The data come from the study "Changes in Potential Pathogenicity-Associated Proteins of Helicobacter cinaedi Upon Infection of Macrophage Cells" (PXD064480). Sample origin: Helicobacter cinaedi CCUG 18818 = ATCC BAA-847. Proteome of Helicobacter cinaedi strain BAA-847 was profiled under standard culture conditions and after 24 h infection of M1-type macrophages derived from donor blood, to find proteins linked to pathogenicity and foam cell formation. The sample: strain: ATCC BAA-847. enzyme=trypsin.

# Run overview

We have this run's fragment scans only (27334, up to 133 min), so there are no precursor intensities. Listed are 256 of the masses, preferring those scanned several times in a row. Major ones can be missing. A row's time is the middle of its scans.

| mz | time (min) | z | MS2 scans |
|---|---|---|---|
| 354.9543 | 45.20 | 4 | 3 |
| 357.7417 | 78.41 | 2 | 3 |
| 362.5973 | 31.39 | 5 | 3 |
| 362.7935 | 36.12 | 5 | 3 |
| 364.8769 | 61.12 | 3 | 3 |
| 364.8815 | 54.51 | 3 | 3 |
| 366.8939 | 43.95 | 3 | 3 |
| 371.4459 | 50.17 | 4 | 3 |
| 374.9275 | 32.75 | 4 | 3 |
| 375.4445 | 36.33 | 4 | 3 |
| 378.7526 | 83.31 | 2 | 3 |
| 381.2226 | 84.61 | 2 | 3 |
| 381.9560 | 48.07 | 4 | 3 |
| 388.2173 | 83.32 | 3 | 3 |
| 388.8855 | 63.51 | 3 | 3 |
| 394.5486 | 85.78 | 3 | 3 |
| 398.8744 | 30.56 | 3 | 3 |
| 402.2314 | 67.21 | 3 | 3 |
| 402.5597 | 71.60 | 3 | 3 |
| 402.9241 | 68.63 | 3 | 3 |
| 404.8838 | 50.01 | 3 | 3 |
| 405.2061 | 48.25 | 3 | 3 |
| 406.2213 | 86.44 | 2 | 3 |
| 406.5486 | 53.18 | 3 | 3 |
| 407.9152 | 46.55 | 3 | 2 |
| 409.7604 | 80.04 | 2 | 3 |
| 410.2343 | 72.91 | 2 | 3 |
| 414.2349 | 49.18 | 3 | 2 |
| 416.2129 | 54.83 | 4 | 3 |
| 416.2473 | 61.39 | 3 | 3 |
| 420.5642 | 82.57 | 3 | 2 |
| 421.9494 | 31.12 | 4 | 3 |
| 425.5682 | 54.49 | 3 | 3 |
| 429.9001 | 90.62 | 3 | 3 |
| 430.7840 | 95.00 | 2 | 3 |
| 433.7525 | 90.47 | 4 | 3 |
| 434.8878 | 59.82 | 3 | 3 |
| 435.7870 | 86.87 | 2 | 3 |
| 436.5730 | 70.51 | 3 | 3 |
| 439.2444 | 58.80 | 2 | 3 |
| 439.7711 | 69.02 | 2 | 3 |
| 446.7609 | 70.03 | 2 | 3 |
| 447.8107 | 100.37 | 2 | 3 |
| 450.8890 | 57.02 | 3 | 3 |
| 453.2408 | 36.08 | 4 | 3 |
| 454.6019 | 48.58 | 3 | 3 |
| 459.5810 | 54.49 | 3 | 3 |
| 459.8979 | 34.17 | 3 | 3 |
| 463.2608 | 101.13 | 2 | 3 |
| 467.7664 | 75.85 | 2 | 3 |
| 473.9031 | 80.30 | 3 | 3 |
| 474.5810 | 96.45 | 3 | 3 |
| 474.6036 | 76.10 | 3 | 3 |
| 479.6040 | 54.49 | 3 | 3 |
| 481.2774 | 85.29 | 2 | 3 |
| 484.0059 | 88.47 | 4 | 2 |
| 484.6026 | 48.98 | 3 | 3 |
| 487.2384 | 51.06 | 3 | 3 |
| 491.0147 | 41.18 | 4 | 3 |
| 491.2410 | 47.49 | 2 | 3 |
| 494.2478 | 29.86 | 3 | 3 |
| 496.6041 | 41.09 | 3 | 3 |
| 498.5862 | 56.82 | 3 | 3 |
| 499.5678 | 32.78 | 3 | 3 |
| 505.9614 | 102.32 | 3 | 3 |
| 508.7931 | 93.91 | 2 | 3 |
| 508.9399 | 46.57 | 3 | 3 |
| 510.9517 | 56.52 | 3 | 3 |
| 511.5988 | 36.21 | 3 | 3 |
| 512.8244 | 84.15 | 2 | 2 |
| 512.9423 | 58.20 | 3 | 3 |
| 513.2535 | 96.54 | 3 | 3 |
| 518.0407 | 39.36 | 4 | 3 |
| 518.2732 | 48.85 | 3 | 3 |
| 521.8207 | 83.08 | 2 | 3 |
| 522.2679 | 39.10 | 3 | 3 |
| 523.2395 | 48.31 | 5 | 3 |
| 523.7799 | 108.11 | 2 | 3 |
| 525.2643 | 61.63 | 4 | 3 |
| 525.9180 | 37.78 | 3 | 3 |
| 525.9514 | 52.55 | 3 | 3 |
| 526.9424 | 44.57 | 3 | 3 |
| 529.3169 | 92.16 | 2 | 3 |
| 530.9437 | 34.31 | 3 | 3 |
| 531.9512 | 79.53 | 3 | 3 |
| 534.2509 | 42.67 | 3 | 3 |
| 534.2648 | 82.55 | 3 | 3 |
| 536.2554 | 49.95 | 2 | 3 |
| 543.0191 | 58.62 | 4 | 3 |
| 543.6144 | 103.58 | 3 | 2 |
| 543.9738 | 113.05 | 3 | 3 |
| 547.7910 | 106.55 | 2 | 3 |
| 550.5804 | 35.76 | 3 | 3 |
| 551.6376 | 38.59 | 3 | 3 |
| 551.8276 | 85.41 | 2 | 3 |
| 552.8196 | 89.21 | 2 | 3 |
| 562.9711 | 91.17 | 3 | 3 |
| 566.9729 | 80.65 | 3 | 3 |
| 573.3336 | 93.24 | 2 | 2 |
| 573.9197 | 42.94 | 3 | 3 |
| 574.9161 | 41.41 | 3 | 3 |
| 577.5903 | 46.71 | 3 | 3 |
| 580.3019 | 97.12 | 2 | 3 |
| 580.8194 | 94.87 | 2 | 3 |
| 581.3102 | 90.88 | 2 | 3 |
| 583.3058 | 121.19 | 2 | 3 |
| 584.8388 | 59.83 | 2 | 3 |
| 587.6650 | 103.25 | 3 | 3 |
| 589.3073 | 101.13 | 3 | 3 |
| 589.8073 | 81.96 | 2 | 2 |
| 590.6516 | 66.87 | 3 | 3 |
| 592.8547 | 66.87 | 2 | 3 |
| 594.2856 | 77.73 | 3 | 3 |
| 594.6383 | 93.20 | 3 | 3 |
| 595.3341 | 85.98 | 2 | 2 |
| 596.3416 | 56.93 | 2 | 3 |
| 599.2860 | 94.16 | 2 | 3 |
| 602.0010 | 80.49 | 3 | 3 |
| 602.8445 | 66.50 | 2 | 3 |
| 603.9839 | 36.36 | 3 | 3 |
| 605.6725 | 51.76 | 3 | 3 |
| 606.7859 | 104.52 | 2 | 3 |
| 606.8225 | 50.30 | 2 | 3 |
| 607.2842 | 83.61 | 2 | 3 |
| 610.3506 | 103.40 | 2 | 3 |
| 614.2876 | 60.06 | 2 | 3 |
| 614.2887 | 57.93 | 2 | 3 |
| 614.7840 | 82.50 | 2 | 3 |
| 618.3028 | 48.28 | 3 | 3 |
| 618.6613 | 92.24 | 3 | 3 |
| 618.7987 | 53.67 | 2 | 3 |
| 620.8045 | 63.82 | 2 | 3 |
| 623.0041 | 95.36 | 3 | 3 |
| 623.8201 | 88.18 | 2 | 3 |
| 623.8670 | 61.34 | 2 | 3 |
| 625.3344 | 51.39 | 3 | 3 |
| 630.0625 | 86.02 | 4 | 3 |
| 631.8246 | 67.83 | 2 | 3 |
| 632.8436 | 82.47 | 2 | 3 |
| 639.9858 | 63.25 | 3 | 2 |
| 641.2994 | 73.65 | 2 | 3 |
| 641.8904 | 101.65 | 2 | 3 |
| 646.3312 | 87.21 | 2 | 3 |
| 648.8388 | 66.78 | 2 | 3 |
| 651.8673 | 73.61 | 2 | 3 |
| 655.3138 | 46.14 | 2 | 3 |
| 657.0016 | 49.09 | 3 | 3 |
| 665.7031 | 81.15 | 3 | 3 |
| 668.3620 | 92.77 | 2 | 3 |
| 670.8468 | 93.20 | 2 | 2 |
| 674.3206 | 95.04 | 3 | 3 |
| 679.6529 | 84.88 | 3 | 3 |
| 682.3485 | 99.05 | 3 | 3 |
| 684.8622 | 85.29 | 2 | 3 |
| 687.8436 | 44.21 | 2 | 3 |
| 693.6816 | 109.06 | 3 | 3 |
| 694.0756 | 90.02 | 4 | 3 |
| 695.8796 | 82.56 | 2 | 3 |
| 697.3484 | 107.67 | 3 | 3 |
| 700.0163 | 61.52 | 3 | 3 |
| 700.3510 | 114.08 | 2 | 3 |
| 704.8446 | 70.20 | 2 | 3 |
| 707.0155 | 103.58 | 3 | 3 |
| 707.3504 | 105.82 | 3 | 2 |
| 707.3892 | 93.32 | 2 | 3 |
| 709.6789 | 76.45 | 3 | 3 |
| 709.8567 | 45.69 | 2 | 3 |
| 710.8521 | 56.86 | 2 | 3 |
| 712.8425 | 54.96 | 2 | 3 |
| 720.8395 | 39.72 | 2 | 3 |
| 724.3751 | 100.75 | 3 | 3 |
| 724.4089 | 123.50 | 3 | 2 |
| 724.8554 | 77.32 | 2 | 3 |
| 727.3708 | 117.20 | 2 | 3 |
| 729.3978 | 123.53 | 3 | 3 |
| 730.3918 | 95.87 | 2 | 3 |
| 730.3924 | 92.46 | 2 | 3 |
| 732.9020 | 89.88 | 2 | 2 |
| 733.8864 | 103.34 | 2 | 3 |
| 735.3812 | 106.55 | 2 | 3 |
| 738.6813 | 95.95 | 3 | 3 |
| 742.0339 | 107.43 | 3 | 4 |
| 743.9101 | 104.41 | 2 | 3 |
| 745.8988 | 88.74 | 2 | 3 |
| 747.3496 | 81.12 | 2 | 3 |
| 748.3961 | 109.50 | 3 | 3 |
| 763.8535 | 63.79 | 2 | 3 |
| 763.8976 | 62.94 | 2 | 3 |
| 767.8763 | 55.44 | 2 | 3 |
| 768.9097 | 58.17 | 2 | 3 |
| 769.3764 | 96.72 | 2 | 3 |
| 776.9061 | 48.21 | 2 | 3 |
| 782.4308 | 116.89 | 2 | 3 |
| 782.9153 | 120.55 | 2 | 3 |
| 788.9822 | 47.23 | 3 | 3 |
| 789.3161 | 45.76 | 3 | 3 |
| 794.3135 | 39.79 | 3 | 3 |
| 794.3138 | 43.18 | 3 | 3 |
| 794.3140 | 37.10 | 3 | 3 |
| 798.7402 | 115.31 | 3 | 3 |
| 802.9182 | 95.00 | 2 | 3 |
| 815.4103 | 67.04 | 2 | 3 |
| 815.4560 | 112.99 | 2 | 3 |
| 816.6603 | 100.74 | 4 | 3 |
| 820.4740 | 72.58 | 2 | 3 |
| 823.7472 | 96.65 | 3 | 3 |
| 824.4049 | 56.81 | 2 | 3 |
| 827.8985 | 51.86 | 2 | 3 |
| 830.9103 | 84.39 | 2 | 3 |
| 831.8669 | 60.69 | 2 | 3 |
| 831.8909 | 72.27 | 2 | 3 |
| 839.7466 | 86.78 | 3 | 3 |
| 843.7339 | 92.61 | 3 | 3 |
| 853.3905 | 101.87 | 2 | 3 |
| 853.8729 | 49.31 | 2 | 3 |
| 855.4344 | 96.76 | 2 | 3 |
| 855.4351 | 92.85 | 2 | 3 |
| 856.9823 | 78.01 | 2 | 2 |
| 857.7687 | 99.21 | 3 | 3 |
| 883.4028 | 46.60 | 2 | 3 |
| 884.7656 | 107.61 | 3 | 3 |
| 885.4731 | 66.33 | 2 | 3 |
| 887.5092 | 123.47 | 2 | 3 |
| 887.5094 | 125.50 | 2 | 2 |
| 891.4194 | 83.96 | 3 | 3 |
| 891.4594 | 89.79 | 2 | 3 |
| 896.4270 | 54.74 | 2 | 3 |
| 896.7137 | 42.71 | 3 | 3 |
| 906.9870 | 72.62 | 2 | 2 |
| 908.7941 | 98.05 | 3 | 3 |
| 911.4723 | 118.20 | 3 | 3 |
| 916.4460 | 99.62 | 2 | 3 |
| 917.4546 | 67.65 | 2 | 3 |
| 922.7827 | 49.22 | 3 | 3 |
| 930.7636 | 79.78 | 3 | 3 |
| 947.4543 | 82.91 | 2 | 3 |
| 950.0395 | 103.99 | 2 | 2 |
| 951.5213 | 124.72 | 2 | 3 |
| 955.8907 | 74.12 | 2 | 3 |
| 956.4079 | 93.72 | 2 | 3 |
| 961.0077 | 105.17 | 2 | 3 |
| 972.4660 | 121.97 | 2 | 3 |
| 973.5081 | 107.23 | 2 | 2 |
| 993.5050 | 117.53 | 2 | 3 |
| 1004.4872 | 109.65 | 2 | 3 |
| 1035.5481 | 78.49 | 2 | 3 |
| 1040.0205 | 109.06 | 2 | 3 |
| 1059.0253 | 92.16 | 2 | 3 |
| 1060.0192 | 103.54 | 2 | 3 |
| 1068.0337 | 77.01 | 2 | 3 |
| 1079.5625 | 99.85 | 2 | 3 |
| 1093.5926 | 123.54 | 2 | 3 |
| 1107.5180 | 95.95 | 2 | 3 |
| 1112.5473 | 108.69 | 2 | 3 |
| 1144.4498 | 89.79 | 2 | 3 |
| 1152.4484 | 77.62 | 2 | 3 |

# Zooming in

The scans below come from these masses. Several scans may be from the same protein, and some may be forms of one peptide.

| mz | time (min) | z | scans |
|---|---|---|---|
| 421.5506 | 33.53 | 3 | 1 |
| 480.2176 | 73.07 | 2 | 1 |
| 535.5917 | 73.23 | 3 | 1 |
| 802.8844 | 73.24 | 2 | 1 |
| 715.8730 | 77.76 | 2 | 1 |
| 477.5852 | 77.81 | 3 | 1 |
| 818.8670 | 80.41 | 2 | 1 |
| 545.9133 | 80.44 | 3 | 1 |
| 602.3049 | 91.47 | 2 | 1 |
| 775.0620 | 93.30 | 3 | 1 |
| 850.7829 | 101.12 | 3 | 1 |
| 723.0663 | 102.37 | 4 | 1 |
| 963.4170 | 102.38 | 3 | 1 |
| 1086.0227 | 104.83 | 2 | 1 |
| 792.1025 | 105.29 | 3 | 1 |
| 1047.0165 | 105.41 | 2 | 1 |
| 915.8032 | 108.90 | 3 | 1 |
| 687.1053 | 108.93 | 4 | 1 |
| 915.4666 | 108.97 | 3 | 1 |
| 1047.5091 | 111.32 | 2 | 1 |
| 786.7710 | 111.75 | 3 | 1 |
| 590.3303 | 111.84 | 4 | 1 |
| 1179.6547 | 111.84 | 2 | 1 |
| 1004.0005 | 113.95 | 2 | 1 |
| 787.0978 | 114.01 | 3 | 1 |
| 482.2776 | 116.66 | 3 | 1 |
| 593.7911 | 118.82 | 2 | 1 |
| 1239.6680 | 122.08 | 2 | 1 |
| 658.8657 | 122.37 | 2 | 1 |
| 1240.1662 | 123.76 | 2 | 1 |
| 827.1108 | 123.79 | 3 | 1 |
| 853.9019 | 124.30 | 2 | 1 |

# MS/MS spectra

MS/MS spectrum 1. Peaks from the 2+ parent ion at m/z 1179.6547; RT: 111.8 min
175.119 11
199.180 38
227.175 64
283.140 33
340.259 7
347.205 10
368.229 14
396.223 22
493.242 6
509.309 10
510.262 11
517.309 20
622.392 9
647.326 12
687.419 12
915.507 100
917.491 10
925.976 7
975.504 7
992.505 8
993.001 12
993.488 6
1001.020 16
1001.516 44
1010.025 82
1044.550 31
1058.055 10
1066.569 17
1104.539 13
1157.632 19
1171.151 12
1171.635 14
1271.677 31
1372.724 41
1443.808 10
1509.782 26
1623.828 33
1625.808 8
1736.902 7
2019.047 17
Peptide: LIIPANINHTNLEPMGIGIATR
Estimated confidence: 0.99
Source protein: Phosphomethylpyrimidine synthase (thiC, A0AAI8MNZ5)
Peak identities: 175.119 is y1; 199.180 is a2; 227.175 is b2; 283.140 is PAN internal; 340.259 is b3; 347.205 is y3; 396.223 is IPAN internal; 517.309 is y5; 622.392 is b6; 647.326 is PANINH internal; 687.419 is y7; 915.507 is y9; 925.976 is y17++; 1001.020 is y19-H2O++; 1001.516 is y19-NH3++; 1010.025 is y19++; 1044.550 is y10; 1058.055 is y20-NH3++; 1066.569 is y20++; 1157.632 is y11; 1271.677 is y12; 1372.724 is y13; 1509.782 is y14; 1623.828 is y15; 1736.902 is y16; 2019.047 is y19

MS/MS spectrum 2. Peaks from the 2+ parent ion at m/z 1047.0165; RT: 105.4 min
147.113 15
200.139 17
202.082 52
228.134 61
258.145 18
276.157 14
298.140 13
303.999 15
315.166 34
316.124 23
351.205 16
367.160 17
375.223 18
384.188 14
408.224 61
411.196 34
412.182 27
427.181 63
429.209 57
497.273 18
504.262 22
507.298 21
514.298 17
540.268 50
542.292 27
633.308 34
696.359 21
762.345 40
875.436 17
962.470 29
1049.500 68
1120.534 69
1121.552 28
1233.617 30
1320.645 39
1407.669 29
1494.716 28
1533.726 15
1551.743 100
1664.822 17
Peptide: INSNIGSSSLASSIEEEVEK
Estimated confidence: 0.99
Source protein: Phosphomethylpyrimidine synthase (thiC, A0AAI8MNZ5)
Peak identities: 147.113 is y1; 200.139 is a2; 202.082 is NS internal; 228.134 is b2; 258.145 is y2-H2O; 276.157 is y2; 298.140 is b3-NH3; 315.166 is b3; 316.124 is NSN internal; 375.223 is y3; 411.196 is b4-H2O; 412.182 is b4-NH3; 429.209 is b4; 504.262 is y4; 514.298 is a5; 542.292 is b5; 633.308 is y5; 762.345 is y6; 875.436 is y7; 962.470 is y8; 1049.500 is y9; 1120.534 is y10; 1233.617 is y11; 1320.645 is y12; 1407.669 is y13; 1494.716 is y14; 1533.726 is y15-H2O; 1551.743 is y15; 1664.822 is y16

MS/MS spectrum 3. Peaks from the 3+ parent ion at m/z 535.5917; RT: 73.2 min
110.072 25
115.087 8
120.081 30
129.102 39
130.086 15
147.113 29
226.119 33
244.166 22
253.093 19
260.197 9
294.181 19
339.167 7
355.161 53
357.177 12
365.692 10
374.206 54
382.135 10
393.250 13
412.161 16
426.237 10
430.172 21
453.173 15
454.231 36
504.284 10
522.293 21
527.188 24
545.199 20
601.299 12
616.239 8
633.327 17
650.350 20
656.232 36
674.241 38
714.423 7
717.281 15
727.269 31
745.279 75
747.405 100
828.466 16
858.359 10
Peptide: EYHDEALPQEVFK
Estimated confidence: 0.99
Source protein: Phosphomethylpyrimidine synthase (thiC, A0AAI8MNZ5)
Peak identities: 110.072 is immonium H; 120.081 is immonium F; 129.102 is y1-H2O; 130.086 is y1-NH3; 147.113 is y1; 226.119 is PQ internal; 253.093 is HD internal; 294.181 is y2; 339.167 is QEV-H2O internal; 355.161 is PQE internal; 357.177 is QEV internal; 365.692 is y6-NH3++; 374.206 is y6++; 382.135 is HDE internal; 393.250 is y3; 412.161 is b3-H2O; 430.172 is b3; 453.173 is HDEA internal; 454.231 is PQEV internal; 504.284 is y4-H2O; 522.293 is y4; 527.188 is b4-H2O; 545.199 is b4; 601.299 is PQEVF internal; 633.327 is y5-NH3; 650.350 is y5; 656.232 is b5-H2O; 674.241 is b5; 717.281 is a6; 727.269 is b6-H2O; 745.279 is b6; 747.405 is y6; 858.359 is b7

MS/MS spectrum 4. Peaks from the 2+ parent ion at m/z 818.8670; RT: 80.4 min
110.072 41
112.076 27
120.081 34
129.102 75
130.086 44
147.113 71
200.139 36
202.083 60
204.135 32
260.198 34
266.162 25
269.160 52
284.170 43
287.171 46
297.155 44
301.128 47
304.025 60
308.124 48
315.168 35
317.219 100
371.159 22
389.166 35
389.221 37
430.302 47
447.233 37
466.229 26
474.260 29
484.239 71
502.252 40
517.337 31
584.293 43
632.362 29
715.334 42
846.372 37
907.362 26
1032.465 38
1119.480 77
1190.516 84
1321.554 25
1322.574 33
Peptide: GGSLMASWMMHYHK as its M+1 isotope
Estimated confidence: 0.99
Source protein: Phosphomethylpyrimidine synthase (thiC, A0AAI8MNZ5)
Peak identities: 110.072 is immonium H; 129.102 is y1-H2O; 130.086 is y1-NH3; 147.113 is y1; 202.083 is b3; 266.162 is y2-H2O; 284.170 is y2; 287.171 is a4; 297.155 is b4-H2O; 301.128 is HY internal; 315.168 is b4; 447.233 is y3; 584.293 is y4; 715.334 is y5; 846.372 is y6; 1032.465 is y7; 1119.480 is y8; 1190.516 is y9; 1321.554 is y10

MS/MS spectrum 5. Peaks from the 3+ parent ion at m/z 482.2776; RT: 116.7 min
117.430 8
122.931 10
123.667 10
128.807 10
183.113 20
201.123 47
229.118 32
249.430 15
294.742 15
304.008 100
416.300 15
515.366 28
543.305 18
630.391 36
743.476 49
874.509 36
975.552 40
Peptide: LDIQTMLDVLRK
Estimated confidence: 0.99
Source protein: Phosphomethylpyrimidine synthase (thiC, A0AAI8MNZ5)
Peak identities: 201.123 is a2; 229.118 is b2; 416.300 is y3; 515.366 is y4; 543.305 is y9-H2O++; 630.391 is y5; 743.476 is y6; 874.509 is y7

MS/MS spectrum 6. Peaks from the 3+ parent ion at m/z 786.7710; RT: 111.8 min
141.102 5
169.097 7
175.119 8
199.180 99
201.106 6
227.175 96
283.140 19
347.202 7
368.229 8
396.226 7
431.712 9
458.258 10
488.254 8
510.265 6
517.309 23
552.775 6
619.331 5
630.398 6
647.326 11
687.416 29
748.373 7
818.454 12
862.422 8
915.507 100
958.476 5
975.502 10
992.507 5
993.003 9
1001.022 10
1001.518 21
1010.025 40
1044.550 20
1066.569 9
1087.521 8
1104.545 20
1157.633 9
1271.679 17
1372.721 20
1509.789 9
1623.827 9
Same neutral mass as scan 1, at another charge and at about the same time. Shared peaks include that scan's y10, y11, y12, y13, y14, y15, y19++ and y20++.
Peptide: LIIPANINHTNLEPMGIGIATR
Estimated confidence: 0.99
Source protein: Phosphomethylpyrimidine synthase (thiC, A0AAI8MNZ5)
Peak identities: 141.102 is PA-CO internal; 169.097 is PA internal; 175.119 is y1; 199.180 is a2; 227.175 is b2; 283.140 is PAN internal; 347.202 is y3; 396.226 is IPAN internal; 458.258 is y9++; 510.265 is PANIN internal; 517.309 is y5; 630.398 is y6; 647.326 is PANINH internal; 687.416 is y7; 818.454 is y8; 915.507 is y9; 1001.022 is y19-H2O++; 1001.518 is y19-NH3++; 1010.025 is y19++; 1044.550 is y10; 1066.569 is y20++; 1157.633 is y11; 1271.679 is y12; 1372.721 is y13; 1509.789 is y14; 1623.827 is y15

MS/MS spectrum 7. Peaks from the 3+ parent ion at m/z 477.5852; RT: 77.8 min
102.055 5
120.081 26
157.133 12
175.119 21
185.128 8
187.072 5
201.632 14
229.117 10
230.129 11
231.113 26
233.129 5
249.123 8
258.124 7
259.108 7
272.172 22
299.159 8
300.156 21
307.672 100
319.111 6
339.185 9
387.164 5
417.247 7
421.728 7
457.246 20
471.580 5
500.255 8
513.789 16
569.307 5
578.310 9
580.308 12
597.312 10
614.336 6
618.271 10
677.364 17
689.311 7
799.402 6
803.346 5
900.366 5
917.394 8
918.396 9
Peptide: QFELALDPDRAR
Estimated confidence: 0.99
Source protein: Phosphomethylpyrimidine synthase (thiC, A0AAI8MNZ5)
Peak identities: 102.055 is immonium E; 120.081 is immonium F; 157.133 is LA-CO internal; 175.119 is y1; 185.128 is LA internal; 201.632 is y3++; 229.117 is LD internal; 258.124 is b2-H2O; 259.108 is b2-NH3; 299.159 is y5-NH3++; 300.156 is ALD internal; 307.672 is y5++; 387.164 is b3-H2O; 421.728 is y7++; 457.246 is y8++; 471.580 is precursor-H2O+++; 500.255 is b4-H2O; 513.789 is y9++; 569.307 is y10-H2O++; 578.310 is y10++; 597.312 is y5-NH3; 614.336 is y5; 799.402 is b7-H2O

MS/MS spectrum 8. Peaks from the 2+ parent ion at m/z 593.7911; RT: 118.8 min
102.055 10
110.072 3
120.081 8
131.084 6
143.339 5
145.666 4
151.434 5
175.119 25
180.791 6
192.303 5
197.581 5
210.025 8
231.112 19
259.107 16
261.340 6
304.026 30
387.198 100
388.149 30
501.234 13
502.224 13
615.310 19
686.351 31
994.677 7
Peptide: [-17.0265]-QFELALDPDR
Estimated confidence: 0.99
Source protein: Phosphomethylpyrimidine synthase (thiC, A0AAI8MNZ5)
Peak identities: 102.055 is immonium E; 120.081 is immonium F; 175.119 is y1; 231.112 is a2; 259.107 is b2; 387.198 is y3; 388.149 is b3; 501.234 is b4; 502.224 is y4; 615.310 is y5; 686.351 is y6

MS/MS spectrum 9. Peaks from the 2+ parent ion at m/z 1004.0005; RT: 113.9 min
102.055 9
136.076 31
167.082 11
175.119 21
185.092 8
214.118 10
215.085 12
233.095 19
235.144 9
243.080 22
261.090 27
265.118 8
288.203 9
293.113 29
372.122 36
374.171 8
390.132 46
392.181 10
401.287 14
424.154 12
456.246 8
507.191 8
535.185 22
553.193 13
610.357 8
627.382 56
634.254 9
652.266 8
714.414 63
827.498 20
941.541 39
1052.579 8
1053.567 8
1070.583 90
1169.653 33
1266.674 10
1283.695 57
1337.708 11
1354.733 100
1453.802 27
Peptide: EMEYVANVENLSPELIR as its M+1 isotope
Estimated confidence: 0.99
Source protein: Phosphomethylpyrimidine synthase (thiC, A0AAI8MNZ5)
Peak identities: 102.055 is a1; 136.076 is immonium Y; 167.082 is SP-H2O internal; 175.119 is y1; 185.092 is SP internal; 214.118 is NV internal; 233.095 is a2; 243.080 is b2-H2O; 261.090 is b2; 265.118 is EY-CO internal; 288.203 is y2; 293.113 is EY internal; 372.122 is b3-H2O; 374.171 is EYV-H2O internal; 390.132 is b3; 392.181 is EYV internal; 401.287 is y3; 424.154 is MEY internal; 456.246 is VENL internal; 535.185 is b4-H2O; 553.193 is b4; 610.357 is y5-NH3; 627.382 is y5; 634.254 is b5-H2O; 652.266 is b5; 714.414 is y6; 827.498 is y7; 941.541 is y8; 1052.579 is y9-H2O; 1053.567 is y9-NH3; 1070.583 is y9; 1169.653 is y10; 1266.674 is y11-NH3; 1283.695 is y11; 1337.708 is y12-NH3; 1354.733 is y12; 1453.802 is y13

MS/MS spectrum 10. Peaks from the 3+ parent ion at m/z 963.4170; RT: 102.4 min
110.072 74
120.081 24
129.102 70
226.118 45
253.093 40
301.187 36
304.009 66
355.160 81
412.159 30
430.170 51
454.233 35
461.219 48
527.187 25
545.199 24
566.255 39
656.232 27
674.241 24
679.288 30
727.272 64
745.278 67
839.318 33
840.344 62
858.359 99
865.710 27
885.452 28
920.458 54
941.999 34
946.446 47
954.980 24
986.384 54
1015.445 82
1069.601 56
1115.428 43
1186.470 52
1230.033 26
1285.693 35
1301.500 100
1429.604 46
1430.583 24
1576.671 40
Peptide: EYHDEALPQEVFKDAEFC[+57.0215]SMC[+57.0215]GPK as its M+1 isotope
Estimated confidence: 0.99
Source protein: Phosphomethylpyrimidine synthase (thiC, A0AAI8MNZ5)
Peak identities: 110.072 is immonium H; 120.081 is immonium F; 129.102 is y1-H2O; 226.118 is PQ internal; 253.093 is HD internal; 301.187 is y3; 355.160 is PQE internal; 412.159 is b3-H2O; 430.170 is b3; 454.233 is PQEV internal; 461.219 is y4; 527.187 is b4-H2O; 545.199 is b4; 656.232 is b5-H2O; 674.241 is b5; 679.288 is y6; 727.272 is b6-H2O; 745.278 is b6; 839.318 is y7; 840.344 is b7-H2O; 858.359 is b7; 865.710 is y22+++; 986.384 is y8; 1015.445 is y17++; 1115.428 is y9; 1186.470 is y10; 1301.500 is y11; 1429.604 is y12; 1576.671 is y13

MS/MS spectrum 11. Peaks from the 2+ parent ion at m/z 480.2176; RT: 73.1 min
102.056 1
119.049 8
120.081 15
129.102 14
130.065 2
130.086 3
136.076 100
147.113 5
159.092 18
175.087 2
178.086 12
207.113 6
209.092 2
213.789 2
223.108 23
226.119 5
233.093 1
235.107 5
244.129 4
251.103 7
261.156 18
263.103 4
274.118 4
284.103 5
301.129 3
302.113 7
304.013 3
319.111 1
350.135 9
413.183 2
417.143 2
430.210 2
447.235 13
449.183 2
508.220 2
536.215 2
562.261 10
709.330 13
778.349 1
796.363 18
Peptide: YSFDWNK
Estimated confidence: 0.99
Source protein: Phosphomethylpyrimidine synthase (thiC, A0AAI8MNZ5)
Peak identities: 120.081 is immonium F; 129.102 is y1-H2O; 130.086 is y1-NH3; 136.076 is immonium Y; 147.113 is y1; 159.092 is immonium W; 207.113 is SF-CO internal; 223.108 is a2; 233.093 is b2-H2O; 235.107 is SF internal; 244.129 is y2-NH3; 251.103 is b2; 261.156 is y2; 263.103 is FD internal; 274.118 is DW-CO internal; 301.129 is WN internal; 302.113 is DW internal; 350.135 is SFD internal; 430.210 is y3-NH3; 447.235 is y3; 449.183 is FDW internal; 536.215 is SFDW internal; 562.261 is y4; 709.330 is y5; 778.349 is y6-H2O; 796.363 is y6

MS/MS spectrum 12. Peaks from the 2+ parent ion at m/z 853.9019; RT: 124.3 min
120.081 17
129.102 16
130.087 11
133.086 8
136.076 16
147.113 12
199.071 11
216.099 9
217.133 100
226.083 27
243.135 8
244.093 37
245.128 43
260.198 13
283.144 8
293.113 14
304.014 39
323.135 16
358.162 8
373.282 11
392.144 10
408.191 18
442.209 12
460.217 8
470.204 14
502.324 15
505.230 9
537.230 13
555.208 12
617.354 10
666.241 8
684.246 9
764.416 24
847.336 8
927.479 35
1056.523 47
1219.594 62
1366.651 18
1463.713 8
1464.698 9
Peptide: ENPFYEYFDEILK
Estimated confidence: 0.99
Source protein: Phosphomethylpyrimidine synthase (thiC, A0AAI8MNZ5)
Peak identities: 120.081 is immonium F; 129.102 is y1-H2O; 130.087 is y1-NH3; 136.076 is immonium Y; 147.113 is y1; 216.099 is a2; 217.133 is PF-CO internal; 226.083 is b2-H2O; 243.135 is EI internal; 244.093 is b2; 245.128 is PF internal; 260.198 is y2; 293.113 is YE internal; 323.135 is b3-H2O; 358.162 is DEI internal; 373.282 is y3; 392.144 is FDE internal; 408.191 is PFY internal; 470.204 is b4-H2O; 502.324 is y4; 505.230 is FDEI internal; 555.208 is EYFD internal; 617.354 is y5; 764.416 is y6; 927.479 is y7; 1056.523 is y8; 1219.594 is y9; 1366.651 is y10; 1463.713 is y11

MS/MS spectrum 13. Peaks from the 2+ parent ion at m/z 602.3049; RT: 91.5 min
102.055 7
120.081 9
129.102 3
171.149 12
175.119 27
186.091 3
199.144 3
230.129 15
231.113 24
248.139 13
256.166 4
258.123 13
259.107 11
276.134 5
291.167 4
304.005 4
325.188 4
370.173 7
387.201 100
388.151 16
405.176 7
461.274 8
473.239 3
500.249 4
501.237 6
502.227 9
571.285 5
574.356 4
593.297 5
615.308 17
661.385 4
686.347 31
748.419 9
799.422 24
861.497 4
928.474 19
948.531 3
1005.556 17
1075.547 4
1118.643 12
Against scan 8, this peptide measures about 17.03 Da heavier. Recurring here: that scan's y1, y3, y4, y5 and y6. Shifted by that mass: that scan's b2 to 276.134, b3 to 405.176.
Peptide: QFELALDPDR
Estimated confidence: 0.99
Source protein: Phosphomethylpyrimidine synthase (thiC, A0AAI8MNZ5)
Peak identities: 102.055 is immonium E; 120.081 is immonium F; 175.119 is y1; 248.139 is a2; 258.123 is b2-H2O; 259.107 is b2-NH3; 276.134 is b2; 370.173 is y3-NH3; 387.201 is y3; 388.151 is b3-NH3; 405.176 is b3; 500.249 is b4-H2O; 501.237 is b4-NH3; 502.227 is y4; 571.285 is b5-H2O; 593.297 is precursor-H2O++; 615.308 is y5; 686.347 is y6; 799.422 is y7; 928.474 is y8; 1075.547 is y9

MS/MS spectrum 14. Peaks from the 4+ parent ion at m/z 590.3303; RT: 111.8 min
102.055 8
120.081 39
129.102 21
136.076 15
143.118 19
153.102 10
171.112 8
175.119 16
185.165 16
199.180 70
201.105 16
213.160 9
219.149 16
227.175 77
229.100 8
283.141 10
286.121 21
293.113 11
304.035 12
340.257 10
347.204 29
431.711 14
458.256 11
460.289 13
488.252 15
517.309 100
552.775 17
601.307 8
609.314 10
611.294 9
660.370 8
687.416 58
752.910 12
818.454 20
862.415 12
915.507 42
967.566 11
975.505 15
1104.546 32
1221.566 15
The same neutral mass as scan 6, in a different charge state and at about the same time. The peaks in common include scan 6's b2, y1, y3, y5, y7, y8, y9 and y9++.
Peptide: LIIPANINHTNLEPMGIGIATR
Estimated confidence: 0.90
Source protein: Phosphomethylpyrimidine synthase (thiC, A0AAI8MNZ5)
Peak identities: 102.055 is immonium E; 143.118 is GI-CO internal; 171.112 is GI internal; 175.119 is y1; 199.180 is a2; 201.105 is PM-CO internal; 227.175 is b2; 229.100 is PM internal; 283.141 is PAN internal; 286.121 is PMG internal; 340.257 is b3; 347.204 is y3; 458.256 is y9++; 460.289 is y4; 517.309 is y5; 687.416 is y7; 818.454 is y8; 915.507 is y9

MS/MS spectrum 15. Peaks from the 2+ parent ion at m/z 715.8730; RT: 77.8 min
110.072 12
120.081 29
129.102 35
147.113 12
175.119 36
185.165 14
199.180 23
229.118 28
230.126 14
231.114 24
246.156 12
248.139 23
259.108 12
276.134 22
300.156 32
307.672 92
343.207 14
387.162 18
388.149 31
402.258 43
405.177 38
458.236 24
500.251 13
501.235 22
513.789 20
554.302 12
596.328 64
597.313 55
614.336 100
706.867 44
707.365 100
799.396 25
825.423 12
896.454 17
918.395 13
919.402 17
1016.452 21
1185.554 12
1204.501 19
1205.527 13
Same neutral mass as scan 7, in a different charge state and at about the same time. Recurring here: that scan's y1, y5 and y9++.
Peptide: QFELALDPDRAR
Estimated confidence: 0.99
Source protein: Phosphomethylpyrimidine synthase (thiC, A0AAI8MNZ5)
Peak identities: 120.081 is immonium F; 175.119 is y1; 229.118 is LD internal; 246.156 is y2; 248.139 is a2; 259.108 is b2-NH3; 276.134 is b2; 300.156 is ALD internal; 387.162 is b3-H2O; 388.149 is b3-NH3; 402.258 is y3; 405.177 is b3; 500.251 is b4-H2O; 501.235 is b4-NH3; 513.789 is y9++; 596.328 is y5-H2O; 597.313 is y5-NH3; 614.336 is y5; 706.867 is precursor-H2O++; 707.365 is precursor-NH3++; 799.396 is b7-H2O; 825.423 is y7-NH3; 896.454 is b8-H2O

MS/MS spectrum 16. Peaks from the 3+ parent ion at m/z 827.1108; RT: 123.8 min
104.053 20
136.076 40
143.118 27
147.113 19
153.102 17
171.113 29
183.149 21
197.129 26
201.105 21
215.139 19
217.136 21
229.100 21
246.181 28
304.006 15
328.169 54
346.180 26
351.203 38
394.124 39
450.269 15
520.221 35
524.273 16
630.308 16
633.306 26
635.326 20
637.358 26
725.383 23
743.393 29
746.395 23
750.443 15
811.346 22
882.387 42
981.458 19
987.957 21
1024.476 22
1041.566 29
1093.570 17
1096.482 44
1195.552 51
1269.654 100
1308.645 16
Peptide: AVIN[+0.9840]ASSVPIGTVPMYQILYDVK
Estimated confidence: 0.80
Runners-up: another sequence or form (prob. 0.20)
Source protein: Phosphomethylpyrimidine synthase (thiC, A0AAI8MNZ5), if the peptide is right
Peak identities: 104.053 is immonium M; 136.076 is immonium Y; 143.118 is a2; 147.113 is y1; 153.102 is b2-H2O; 171.113 is b2; 197.129 is VP internal; 201.105 is PM-CO internal; 229.100 is PM internal; 246.181 is y2; 328.169 is VPM internal; 520.221 is PMYQ internal; 524.273 is y4; 633.306 is PMYQI internal; 635.326 is y10++; 637.358 is y5; 725.383 is b8-H2O; 743.393 is b8; 746.395 is PMYQIL internal; 750.443 is y6; 1041.566 is y8; 1269.654 is y10

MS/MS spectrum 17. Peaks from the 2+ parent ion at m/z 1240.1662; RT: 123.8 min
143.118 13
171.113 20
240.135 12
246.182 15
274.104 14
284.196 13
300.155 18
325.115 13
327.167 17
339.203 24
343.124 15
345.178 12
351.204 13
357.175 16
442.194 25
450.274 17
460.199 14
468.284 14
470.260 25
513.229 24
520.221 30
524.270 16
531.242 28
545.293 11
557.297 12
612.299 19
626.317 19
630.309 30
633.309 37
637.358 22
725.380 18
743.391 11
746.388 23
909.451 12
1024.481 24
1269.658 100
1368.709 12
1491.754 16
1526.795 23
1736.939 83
Peptide: AVIN[+0.9840]ASSVPIGTVPMYQILYDVK
Estimated confidence: 0.95
Source protein: Phosphomethylpyrimidine synthase (thiC, A0AAI8MNZ5)
Peak identities: 143.118 is a2; 171.113 is b2; 246.182 is y2; 274.104 is N[+0.9840]AS internal; 284.196 is b3; 300.155 is IN[+0.9840]A internal; 345.178 is ASSV internal; 468.284 is PIGTV internal; 470.260 is b5; 520.221 is PMYQ internal; 524.270 is y4; 557.297 is b6; 626.317 is b7-H2O; 633.309 is PMYQI internal; 637.358 is y5; 725.380 is b8-H2O; 743.391 is b8; 746.388 is PMYQIL internal; 1269.658 is y10; 1368.709 is y11; 1526.795 is y13; 1736.939 is y15

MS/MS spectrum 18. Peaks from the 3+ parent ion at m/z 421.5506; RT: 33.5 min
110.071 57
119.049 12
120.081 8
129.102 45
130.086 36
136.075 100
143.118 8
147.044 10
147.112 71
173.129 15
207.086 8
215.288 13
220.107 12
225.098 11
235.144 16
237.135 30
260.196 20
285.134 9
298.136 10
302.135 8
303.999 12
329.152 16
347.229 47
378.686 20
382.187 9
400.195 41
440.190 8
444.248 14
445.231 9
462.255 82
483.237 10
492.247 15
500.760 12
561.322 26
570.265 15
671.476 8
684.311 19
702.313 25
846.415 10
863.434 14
Peptide: YVHSTNVDSIK
Estimated confidence: 0.99
Source protein: Large ribosomal subunit protein bL35 (rpmI, A0AAI8QH92)
Peak identities: 110.071 is immonium H; 129.102 is y1-H2O; 130.086 is y1-NH3; 136.075 is immonium Y; 147.112 is y1; 207.086 is HS-H2O internal; 225.098 is HS internal; 235.144 is a2; 237.135 is VH internal; 260.196 is y2; 302.135 is VDS internal; 347.229 is y3; 382.187 is b3-H2O; 400.195 is b3; 440.190 is HSTN internal; 444.248 is y4-H2O; 445.231 is y4-NH3; 462.255 is y4; 492.247 is y9-NH3++; 500.760 is y9++; 561.322 is y5; 570.265 is b5-H2O; 684.311 is b6-H2O; 702.313 is b6; 846.415 is y8-NH3; 863.434 is y8

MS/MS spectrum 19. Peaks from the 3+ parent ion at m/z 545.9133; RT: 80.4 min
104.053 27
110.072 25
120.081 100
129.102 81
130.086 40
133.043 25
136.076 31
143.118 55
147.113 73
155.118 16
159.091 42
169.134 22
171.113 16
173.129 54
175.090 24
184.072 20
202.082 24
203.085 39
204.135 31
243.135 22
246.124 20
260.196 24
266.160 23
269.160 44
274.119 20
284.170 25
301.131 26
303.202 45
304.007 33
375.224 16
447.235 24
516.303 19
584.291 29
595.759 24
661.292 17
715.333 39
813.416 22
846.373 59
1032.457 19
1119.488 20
Peptide: GGSLMASWMMHYHK
Estimated confidence: 0.99
Source protein: Phosphomethylpyrimidine synthase (thiC, A0AAI8MNZ5)
Peak identities: 104.053 is immonium M; 110.072 is immonium H; 129.102 is y1-H2O; 130.086 is y1-NH3; 136.076 is immonium Y; 147.113 is y1; 159.091 is immonium W; 175.090 is MA-CO internal; 184.072 is b3-H2O; 202.082 is b3; 203.085 is MA internal; 246.124 is SW-CO internal; 266.160 is y2-H2O; 274.119 is SW internal; 284.170 is y2; 301.131 is HY internal; 447.235 is y3; 584.291 is y4; 595.759 is y9++; 661.292 is y10++; 715.333 is y5; 846.373 is y6; 1032.457 is y7; 1119.488 is y8

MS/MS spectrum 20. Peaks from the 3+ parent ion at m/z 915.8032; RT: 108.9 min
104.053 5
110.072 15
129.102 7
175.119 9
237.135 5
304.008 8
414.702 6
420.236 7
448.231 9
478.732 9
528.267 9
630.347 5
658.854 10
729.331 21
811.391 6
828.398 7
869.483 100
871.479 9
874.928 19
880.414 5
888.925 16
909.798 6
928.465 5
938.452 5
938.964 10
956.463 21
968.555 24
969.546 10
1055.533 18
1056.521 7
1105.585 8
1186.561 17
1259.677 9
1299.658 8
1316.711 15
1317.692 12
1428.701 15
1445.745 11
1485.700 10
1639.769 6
Peptide: RAWEADVQVMIEGPGHVPLNQIER as its M+1 isotope
Estimated confidence: 0.99
Source protein: Phosphomethylpyrimidine synthase (thiC, A0AAI8MNZ5)
Peak identities: 104.053 is immonium M; 110.072 is immonium H; 175.119 is y1; 237.135 is HV internal; 414.702 is b7++; 478.732 is b8++; 528.267 is b9++; 630.347 is y11++; 658.854 is y12++; 729.331 is b6; 811.391 is b15-H2O++; 828.398 is b7; 869.483 is y7; 880.414 is b16-NH3++; 888.925 is b16++; 909.798 is precursor-NH3+++; 928.465 is a8; 938.452 is b17++; 956.463 is b8; 968.555 is y8; 1055.533 is b9; 1186.561 is b10; 1259.677 is y11; 1299.658 is b11; 1316.711 is y12; 1428.701 is b12; 1445.745 is y13; 1485.700 is b13; 1639.769 is b15

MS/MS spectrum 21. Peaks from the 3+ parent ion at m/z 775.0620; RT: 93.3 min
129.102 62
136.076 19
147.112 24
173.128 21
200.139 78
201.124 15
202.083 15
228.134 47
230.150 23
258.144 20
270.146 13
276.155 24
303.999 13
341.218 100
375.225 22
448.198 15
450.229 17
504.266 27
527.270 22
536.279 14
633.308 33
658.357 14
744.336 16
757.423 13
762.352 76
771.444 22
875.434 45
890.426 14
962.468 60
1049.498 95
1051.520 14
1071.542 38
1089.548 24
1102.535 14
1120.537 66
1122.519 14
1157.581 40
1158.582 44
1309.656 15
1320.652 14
Peptide: TKINSNIGSSSLASSIEEEVEK as its M+1 isotope
Estimated confidence: 0.99
Source protein: Phosphomethylpyrimidine synthase (thiC, A0AAI8MNZ5)
Peak identities: 129.102 is y1-H2O; 147.112 is y1; 173.128 is SL-CO internal; 200.139 is IN-CO internal; 201.124 is SL internal; 202.083 is NS internal; 228.134 is IN internal; 230.150 is b2; 258.144 is y2-H2O; 276.155 is y2; 375.225 is y3; 504.266 is y4; 536.279 is b11-H2O++; 633.308 is y5; 658.357 is b6; 744.336 is y6-H2O; 762.352 is y6; 875.434 is y7; 962.468 is y8; 1049.498 is y9; 1071.542 is b11-H2O; 1089.548 is b11; 1102.535 is y10-H2O; 1120.537 is y10; 1320.652 is y12

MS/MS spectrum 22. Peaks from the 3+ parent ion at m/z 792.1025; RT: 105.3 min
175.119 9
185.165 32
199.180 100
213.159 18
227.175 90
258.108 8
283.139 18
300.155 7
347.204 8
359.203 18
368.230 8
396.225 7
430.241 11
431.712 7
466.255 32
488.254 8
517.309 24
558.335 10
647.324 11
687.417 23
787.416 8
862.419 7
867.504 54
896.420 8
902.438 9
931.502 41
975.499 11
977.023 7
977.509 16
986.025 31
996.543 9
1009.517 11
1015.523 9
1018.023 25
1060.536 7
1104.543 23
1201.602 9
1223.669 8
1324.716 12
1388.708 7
Against scan 1, this peptide measures about 15.99 Da heavier. The peaks in common include scan 1's b2, y1, y3, y5 and y7. Shifted by that mass, divided by the ion's charge: that scan's y9 to 931.502, y10 to 1060.536, y13 to 1388.708, y19++ to 1018.023.
Peptide: LIIPANINHTNLEPM[+15.9949]GIGIATR
Estimated confidence: 0.90
Source protein: Phosphomethylpyrimidine synthase (thiC, A0AAI8MNZ5)
Peak identities: 175.119 is y1; 199.180 is a2; 227.175 is b2; 283.139 is PAN internal; 347.204 is y3; 396.225 is IPAN internal; 466.255 is y9++; 517.309 is y5; 647.324 is PANINH internal; 687.417 is y7; 867.504 is y9-CH4SO; 931.502 is y9; 986.025 is y19-CH4SO++; 996.543 is y10-CH4SO; 1009.517 is y19-NH3++; 1018.023 is y19++; 1060.536 is y10; 1223.669 is y12-CH4SO; 1324.716 is y13-CH4SO; 1388.708 is y13

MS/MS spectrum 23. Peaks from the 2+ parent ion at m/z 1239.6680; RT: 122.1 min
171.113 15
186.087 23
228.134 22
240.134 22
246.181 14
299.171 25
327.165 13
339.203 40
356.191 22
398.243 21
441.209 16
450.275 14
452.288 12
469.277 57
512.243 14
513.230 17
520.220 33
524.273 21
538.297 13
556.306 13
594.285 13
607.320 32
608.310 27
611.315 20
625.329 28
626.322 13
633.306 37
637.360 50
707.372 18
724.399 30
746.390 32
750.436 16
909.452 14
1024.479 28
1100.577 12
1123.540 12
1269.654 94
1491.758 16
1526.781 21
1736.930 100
Against scan 17, the neutral mass is about 1.00 Da lighter. Recurring here: that scan's b2, y2, y4, y5, y10, y13 and y15. Shifted by that mass: that scan's b6 to 556.306.
Peptide: AVINASSVPIGTVPMYQILYDVK
Estimated confidence: 0.99
Source protein: Phosphomethylpyrimidine synthase (thiC, A0AAI8MNZ5)
Peak identities: 171.113 is b2; 186.087 is NA internal; 228.134 is IN internal; 246.181 is y2; 299.171 is INA internal; 398.243 is b4; 469.277 is b5; 520.220 is PMYQ internal; 524.273 is y4; 538.297 is b6-H2O; 556.306 is b6; 625.329 is b7-H2O; 626.322 is b7-NH3; 633.306 is PMYQI internal; 637.360 is y5; 724.399 is b8-H2O; 746.390 is PMYQIL internal; 750.436 is y6; 1269.654 is y10; 1526.781 is y13; 1736.930 is y15

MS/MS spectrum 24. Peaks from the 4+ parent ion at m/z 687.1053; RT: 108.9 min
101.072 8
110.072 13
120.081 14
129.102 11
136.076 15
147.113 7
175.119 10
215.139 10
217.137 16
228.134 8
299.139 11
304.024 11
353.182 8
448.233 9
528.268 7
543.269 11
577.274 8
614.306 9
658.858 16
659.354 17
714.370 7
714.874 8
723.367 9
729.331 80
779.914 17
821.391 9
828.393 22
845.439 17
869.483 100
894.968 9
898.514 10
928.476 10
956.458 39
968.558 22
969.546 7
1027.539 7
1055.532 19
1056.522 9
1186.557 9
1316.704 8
Peptide: RAWEADVQVMIEGPGHVPLNQIER as its M+1 isotope
Estimated confidence: 0.99
Source protein: Phosphomethylpyrimidine synthase (thiC, A0AAI8MNZ5)
Peak identities: 101.072 is immonium Q; 110.072 is immonium H; 175.119 is y1; 228.134 is VQ internal; 299.139 is b5-NH3++; 528.268 is b9++; 543.269 is b4; 614.306 is b5; 658.858 is y12++; 659.354 is y5; 714.370 is y13-H2O++; 714.874 is y13-NH3++; 723.367 is y13++; 729.331 is b6; 779.914 is y14++; 828.393 is b7; 845.439 is y15++; 869.483 is y7; 894.968 is y16++; 956.458 is b8; 968.558 is y8; 1055.532 is b9; 1186.557 is b10; 1316.704 is y12

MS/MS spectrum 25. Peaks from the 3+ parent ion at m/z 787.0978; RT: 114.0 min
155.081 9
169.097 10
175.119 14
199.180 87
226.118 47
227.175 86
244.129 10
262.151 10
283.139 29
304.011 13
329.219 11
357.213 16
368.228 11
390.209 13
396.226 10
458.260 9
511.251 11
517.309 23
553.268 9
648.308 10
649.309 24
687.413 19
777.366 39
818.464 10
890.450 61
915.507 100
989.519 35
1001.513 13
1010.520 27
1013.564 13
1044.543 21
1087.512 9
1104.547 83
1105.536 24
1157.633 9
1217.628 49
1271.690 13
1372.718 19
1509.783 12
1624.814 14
Compared with scan 1, this peptide measures about 0.98 Da heavier. Recurring here: that scan's y5, y7, y9, y10, y11, y12, y13 and y14. Moved by the same mass, divided by the ion's charge: that scan's y15 to 1624.814, y19++ to 1010.520.
Peptide: LIIPANIN[+0.9840]HTNLEPMGIGIATR
Estimated confidence: 0.70
Runners-up: LIIPAN[+0.9840]INHTNLEPMGIGIATR (prob. 0.25)
Source protein: Phosphomethylpyrimidine synthase (thiC, A0AAI8MNZ5)
Peak identities, taking the likeliest candidate: 169.097 is PA internal; 175.119 is y1; 199.180 is a2; 227.175 is b2; 283.139 is PAN internal; 396.226 is IPAN internal; 458.260 is y9++; 511.251 is PANIN[+0.9840] internal; 517.309 is y5; 648.308 is PANIN[+0.9840]H internal; 687.413 is y7; 818.464 is y8; 915.507 is y9; 1001.513 is y19-H2O++; 1010.520 is y19++; 1044.543 is y10; 1157.633 is y11; 1271.690 is y12; 1372.718 is y13; 1509.783 is y14; 1624.814 is y15

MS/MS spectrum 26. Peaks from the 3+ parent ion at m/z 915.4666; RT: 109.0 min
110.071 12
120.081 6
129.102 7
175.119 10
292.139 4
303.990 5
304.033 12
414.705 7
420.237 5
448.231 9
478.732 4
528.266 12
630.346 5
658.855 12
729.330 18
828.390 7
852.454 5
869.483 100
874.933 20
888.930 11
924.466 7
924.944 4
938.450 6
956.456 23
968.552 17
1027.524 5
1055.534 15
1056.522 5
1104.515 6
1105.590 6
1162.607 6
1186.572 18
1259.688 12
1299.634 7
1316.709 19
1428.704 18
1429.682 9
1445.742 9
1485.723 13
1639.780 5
Peptide: RAWEADVQVMIEGPGHVPLNQIER
Estimated confidence: 0.99
Source protein: Phosphomethylpyrimidine synthase (thiC, A0AAI8MNZ5)
Peak identities: 110.071 is immonium H; 175.119 is y1; 292.139 is PGH internal; 414.705 is b7++; 478.732 is b8++; 528.266 is b9++; 630.346 is y11++; 658.855 is y12++; 729.330 is b6; 828.390 is b7; 852.454 is y7-NH3; 869.483 is y7; 888.930 is b16++; 938.450 is b17++; 956.456 is b8; 968.552 is y8; 1027.524 is a9; 1055.534 is b9; 1105.590 is y9; 1186.572 is b10; 1259.688 is y11; 1299.634 is b11; 1316.709 is y12; 1428.704 is b12; 1445.742 is y13; 1485.723 is b13; 1639.780 is b15

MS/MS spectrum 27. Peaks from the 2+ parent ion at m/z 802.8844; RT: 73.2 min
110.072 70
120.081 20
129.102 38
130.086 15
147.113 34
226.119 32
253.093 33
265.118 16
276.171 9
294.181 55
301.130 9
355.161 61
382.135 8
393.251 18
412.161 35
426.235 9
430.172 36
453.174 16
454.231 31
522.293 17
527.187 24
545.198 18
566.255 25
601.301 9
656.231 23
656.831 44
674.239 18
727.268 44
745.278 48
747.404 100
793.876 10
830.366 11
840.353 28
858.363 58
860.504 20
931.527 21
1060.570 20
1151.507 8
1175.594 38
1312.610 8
Same neutral mass as scan 3, at another charge and at about the same time. The peaks in common include that scan's b5, b6, b7, y1, y2, y3, y4 and y6.
Peptide: EYHDEALPQEVFK
Estimated confidence: 0.99
Source protein: Phosphomethylpyrimidine synthase (thiC, A0AAI8MNZ5)
Peak identities: 110.072 is immonium H; 120.081 is immonium F; 129.102 is y1-H2O; 130.086 is y1-NH3; 147.113 is y1; 226.119 is PQ internal; 253.093 is HD internal; 265.118 is a2; 276.171 is y2-H2O; 294.181 is y2; 301.130 is YH internal; 355.161 is PQE internal; 382.135 is HDE internal; 393.251 is y3; 412.161 is b3-H2O; 430.172 is b3; 453.174 is HDEA internal; 454.231 is PQEV internal; 522.293 is y4; 527.187 is b4-H2O; 545.198 is b4; 601.301 is PQEVF internal; 656.231 is b5-H2O; 656.831 is y11++; 674.239 is b5; 727.268 is b6-H2O; 745.278 is b6; 747.404 is y6; 793.876 is precursor-H2O++; 830.366 is a7; 840.353 is b7-H2O; 858.363 is b7; 931.527 is y8; 1060.570 is y9; 1175.594 is y10

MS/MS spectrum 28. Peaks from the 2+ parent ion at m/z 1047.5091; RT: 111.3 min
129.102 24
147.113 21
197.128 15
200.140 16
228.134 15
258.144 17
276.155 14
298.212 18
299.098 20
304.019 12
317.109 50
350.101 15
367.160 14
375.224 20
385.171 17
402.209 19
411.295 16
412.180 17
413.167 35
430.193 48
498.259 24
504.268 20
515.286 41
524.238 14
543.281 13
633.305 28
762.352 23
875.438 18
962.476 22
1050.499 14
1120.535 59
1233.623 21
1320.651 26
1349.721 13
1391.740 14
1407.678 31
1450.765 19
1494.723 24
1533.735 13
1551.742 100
Relative to scan 2, the neutral mass is about 0.99 Da heavier. The peaks in common include scan 2's y7, y8, y10, y11, y12, y13, y14 and y15. Shifted by that mass: scan 2's b4 to 430.193, b5 to 543.281.
Peptide: INSN[+0.9840]IGSSSLASSIEEEVEK
Estimated confidence: 0.70
Runners-up: IN[+0.9840]SNIGSSSLASSIEEEVEK (prob. 0.25)
Source protein: Phosphomethylpyrimidine synthase (thiC, A0AAI8MNZ5)
Peak identities, taking the likeliest candidate: 129.102 is y1-H2O; 147.113 is y1; 200.140 is a2; 228.134 is b2; 258.144 is y2-H2O; 276.155 is y2; 299.098 is NSN[+0.9840]-H2O internal; 317.109 is NSN[+0.9840] internal; 375.224 is y3; 412.180 is b4-H2O; 413.167 is b4-NH3; 430.193 is b4; 504.268 is y4; 515.286 is a5; 543.281 is b5; 633.305 is y5; 762.352 is y6; 875.438 is y7; 962.476 is y8; 1120.535 is y10; 1233.623 is y11; 1320.651 is y12; 1407.678 is y13; 1494.723 is y14; 1533.735 is y15-H2O; 1551.742 is y15

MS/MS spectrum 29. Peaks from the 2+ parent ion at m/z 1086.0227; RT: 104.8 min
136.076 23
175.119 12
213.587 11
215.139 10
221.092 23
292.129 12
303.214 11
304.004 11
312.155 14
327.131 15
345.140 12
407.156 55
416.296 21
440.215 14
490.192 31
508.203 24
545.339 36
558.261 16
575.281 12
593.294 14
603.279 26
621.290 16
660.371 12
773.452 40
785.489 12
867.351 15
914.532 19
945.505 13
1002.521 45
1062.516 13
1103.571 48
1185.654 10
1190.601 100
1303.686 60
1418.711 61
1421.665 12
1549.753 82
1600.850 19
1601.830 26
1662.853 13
Peptide: YGADTIMDLSTGGDLDEIRK as its M+1 isotope
Estimated confidence: 0.99
Source protein: Phosphomethylpyrimidine synthase (thiC, A0AAI8MNZ5)
Peak identities: 136.076 is immonium Y; 215.139 is TI internal; 221.092 is b2; 292.129 is b3; 303.214 is y2; 345.140 is GADT internal; 407.156 is b4; 416.296 is y3; 490.192 is b5-H2O; 508.203 is b5; 545.339 is y4; 593.294 is a6; 603.279 is b6-H2O; 621.290 is b6; 660.371 is y5; 773.452 is y6; 867.351 is b8; 945.505 is y8; 1002.521 is y9; 1103.571 is y10; 1190.601 is y11; 1303.686 is y12; 1418.711 is y13; 1549.753 is y14

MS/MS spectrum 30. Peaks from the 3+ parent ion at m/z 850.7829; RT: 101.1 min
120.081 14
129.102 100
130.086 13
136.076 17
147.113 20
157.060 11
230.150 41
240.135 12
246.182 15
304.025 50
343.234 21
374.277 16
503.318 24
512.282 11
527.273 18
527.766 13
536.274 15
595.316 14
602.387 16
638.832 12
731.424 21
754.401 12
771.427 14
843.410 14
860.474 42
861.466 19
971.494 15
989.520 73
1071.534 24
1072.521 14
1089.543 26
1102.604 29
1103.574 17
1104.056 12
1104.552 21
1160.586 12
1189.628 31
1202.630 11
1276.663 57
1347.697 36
Peptide: TKINSNIGSSSLASSIEEEVEKVK as its M+1 isotope
Estimated confidence: 0.99
Source protein: Phosphomethylpyrimidine synthase (thiC, A0AAI8MNZ5)
Peak identities: 129.102 is y1-H2O; 130.086 is y1-NH3; 147.113 is y1; 230.150 is b2; 246.182 is y2; 343.234 is b3; 374.277 is y3; 503.318 is y4; 527.273 is b5-NH3; 536.274 is b11-H2O++; 595.316 is y10++; 602.387 is y5; 638.832 is y11++; 731.424 is y6; 754.401 is b7-NH3; 771.427 is b7; 860.474 is y7; 971.494 is y8-H2O; 989.520 is y8; 1071.534 is b11-H2O; 1072.521 is b11-NH3; 1089.543 is b11; 1102.604 is y9; 1104.056 is y21++; 1104.552 is y21++ M+1; 1160.586 is y22++; 1189.628 is y10; 1202.630 is b12; 1276.663 is y11; 1347.697 is y12

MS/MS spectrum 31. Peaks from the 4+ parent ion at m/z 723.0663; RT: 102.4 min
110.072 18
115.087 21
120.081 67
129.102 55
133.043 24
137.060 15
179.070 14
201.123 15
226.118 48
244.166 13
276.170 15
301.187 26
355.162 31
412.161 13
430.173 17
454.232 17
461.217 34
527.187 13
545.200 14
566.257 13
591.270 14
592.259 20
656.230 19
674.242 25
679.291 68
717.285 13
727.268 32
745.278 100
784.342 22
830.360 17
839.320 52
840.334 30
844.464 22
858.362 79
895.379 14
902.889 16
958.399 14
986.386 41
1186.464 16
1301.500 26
Peptide: EYHDEALPQEVFKDAEFC[+57.0215]SMC[+57.0215]GPK as its M+2 isotope
Estimated confidence: 0.99
Source protein: Phosphomethylpyrimidine synthase (thiC, A0AAI8MNZ5)
Peak identities: 110.072 is immonium H; 120.081 is immonium F; 129.102 is y1-H2O; 133.043 is immonium C(cam); 226.118 is PQ internal; 244.166 is y2; 276.170 is FK internal; 301.187 is y3; 355.162 is PQE internal; 412.161 is b3-H2O; 430.173 is b3; 454.232 is PQEV internal; 461.217 is y4; 527.187 is b4-H2O; 545.200 is b4; 592.259 is y5; 656.230 is b5-H2O; 674.242 is b5; 679.291 is y6; 717.285 is a6; 727.268 is b6-H2O; 745.278 is b6; 839.320 is y7; 858.362 is b7; 902.889 is y15++; 958.399 is y16-NH3++; 986.386 is y8; 1186.464 is y10; 1301.500 is y11

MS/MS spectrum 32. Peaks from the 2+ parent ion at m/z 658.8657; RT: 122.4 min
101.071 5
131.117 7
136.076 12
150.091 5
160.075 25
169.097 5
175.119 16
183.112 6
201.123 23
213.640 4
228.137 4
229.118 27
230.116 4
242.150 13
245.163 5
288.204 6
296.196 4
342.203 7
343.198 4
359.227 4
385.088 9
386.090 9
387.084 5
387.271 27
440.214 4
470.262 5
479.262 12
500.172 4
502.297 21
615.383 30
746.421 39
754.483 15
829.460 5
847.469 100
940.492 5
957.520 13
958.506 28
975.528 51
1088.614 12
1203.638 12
Relative to scan 5, the neutral mass is about 128.09 Da lighter. The peaks in common include that scan's b2. Shifted by that mass: that scan's y3 to 288.204 (y2 here), y4 to 387.271 (y3 here), y5 to 502.297 (y4 here), y6 to 615.383 (y5 here), y7 to 746.421 (y6 here).
Peptide: LDIQTMLDVLR
Estimated confidence: 0.99
Source protein: Phosphomethylpyrimidine synthase (thiC, A0AAI8MNZ5)
Peak identities: 101.071 is immonium Q; 175.119 is y1; 201.123 is a2; 229.118 is b2; 242.150 is IQ internal; 288.204 is y2; 342.203 is b3; 343.198 is IQT internal; 387.271 is y3; 470.262 is b4; 479.262 is y8-H2O++; 502.297 is y4; 615.383 is y5; 746.421 is y6; 829.460 is y7-H2O; 847.469 is y7; 957.520 is y8-H2O; 958.506 is y8-NH3; 975.528 is y8; 1088.614 is y9; 1203.638 is y10

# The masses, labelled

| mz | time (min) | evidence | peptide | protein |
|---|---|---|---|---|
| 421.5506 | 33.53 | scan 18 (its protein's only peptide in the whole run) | YVHSTNVDSIK | rpmI (rests on one peptide) |
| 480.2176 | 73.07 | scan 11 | YSFDWNK | thiC |
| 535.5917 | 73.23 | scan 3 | EYHDEALPQEVFK | thiC |
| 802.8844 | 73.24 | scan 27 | EYHDEALPQEVFK | thiC |
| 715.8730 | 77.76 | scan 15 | QFELALDPDRAR | thiC |
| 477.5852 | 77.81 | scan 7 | QFELALDPDRAR | thiC |
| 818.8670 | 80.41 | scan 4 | GGSLMASWMMHYHK as its M+1 isotope | thiC |
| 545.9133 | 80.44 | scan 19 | GGSLMASWMMHYHK | thiC |
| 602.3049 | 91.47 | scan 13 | QFELALDPDR | thiC |
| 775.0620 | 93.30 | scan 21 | TKINSNIGSSSLASSIEEEVEK as its M+1 isotope | thiC |
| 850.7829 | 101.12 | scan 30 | TKINSNIGSSSLASSIEEEVEKVK as its M+1 isotope | thiC |
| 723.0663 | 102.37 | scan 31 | EYHDEALPQEVFKDAEFC[+57.0215]SMC[+57.0215]GPK as its M+2 isotope | thiC |
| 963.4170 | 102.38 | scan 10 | EYHDEALPQEVFKDAEFC[+57.0215]SMC[+57.0215]GPK as its M+1 isotope | thiC |
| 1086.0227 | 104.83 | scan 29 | YGADTIMDLSTGGDLDEIRK as its M+1 isotope | thiC |
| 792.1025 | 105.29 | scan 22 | LIIPANINHTNLEPM[+15.9949]GIGIATR | thiC |
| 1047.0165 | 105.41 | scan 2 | INSNIGSSSLASSIEEEVEK | thiC |
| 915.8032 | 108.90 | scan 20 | RAWEADVQVMIEGPGHVPLNQIER as its M+1 isotope | thiC |
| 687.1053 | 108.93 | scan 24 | RAWEADVQVMIEGPGHVPLNQIER as its M+1 isotope | thiC |
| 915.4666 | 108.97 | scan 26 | RAWEADVQVMIEGPGHVPLNQIER | thiC |
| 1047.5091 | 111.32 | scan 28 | INSN[+0.9840]IGSSSLASSIEEEVEK (site uncertain) | thiC |
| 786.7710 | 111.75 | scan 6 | LIIPANINHTNLEPMGIGIATR | thiC |
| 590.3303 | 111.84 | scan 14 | LIIPANINHTNLEPMGIGIATR | thiC |
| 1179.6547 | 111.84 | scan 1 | LIIPANINHTNLEPMGIGIATR | thiC |
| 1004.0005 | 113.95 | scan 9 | EMEYVANVENLSPELIR as its M+1 isotope | thiC |
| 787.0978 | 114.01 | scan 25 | LIIPANIN[+0.9840]HTNLEPMGIGIATR (site uncertain) | thiC |
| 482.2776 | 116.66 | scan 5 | LDIQTMLDVLRK | thiC |
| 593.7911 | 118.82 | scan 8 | [-17.0265]-QFELALDPDR | thiC |
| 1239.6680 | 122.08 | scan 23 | AVINASSVPIGTVPMYQILYDVK | thiC |
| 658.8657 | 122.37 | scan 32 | LDIQTMLDVLR | thiC |
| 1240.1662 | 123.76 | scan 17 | AVIN[+0.9840]ASSVPIGTVPMYQILYDVK | thiC |
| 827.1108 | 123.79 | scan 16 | AVIN[+0.9840]ASSVPIGTVPMYQILYDVK (uncertain) | thiC, if the peptide is right |
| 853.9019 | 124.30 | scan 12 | ENPFYEYFDEILK | thiC |

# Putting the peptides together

- Scans 1, 2, 3, 4, 5, 6, 7, 8, 9, 10, 11, 12, 13, 14, 15, 17, 19, 20, 21, 22, 23, 24, 25, 26, 27, 28, 29, 30, 31 and 32: 17 peptides of Phosphomethylpyrimidine synthase (thiC, A0AAI8MNZ5). These scans cover residues 34-50, 58-103, 108-150, 156-167, 201-227, 268-291 and 391-433 of its 459 residues. Scan 16 may belong here too.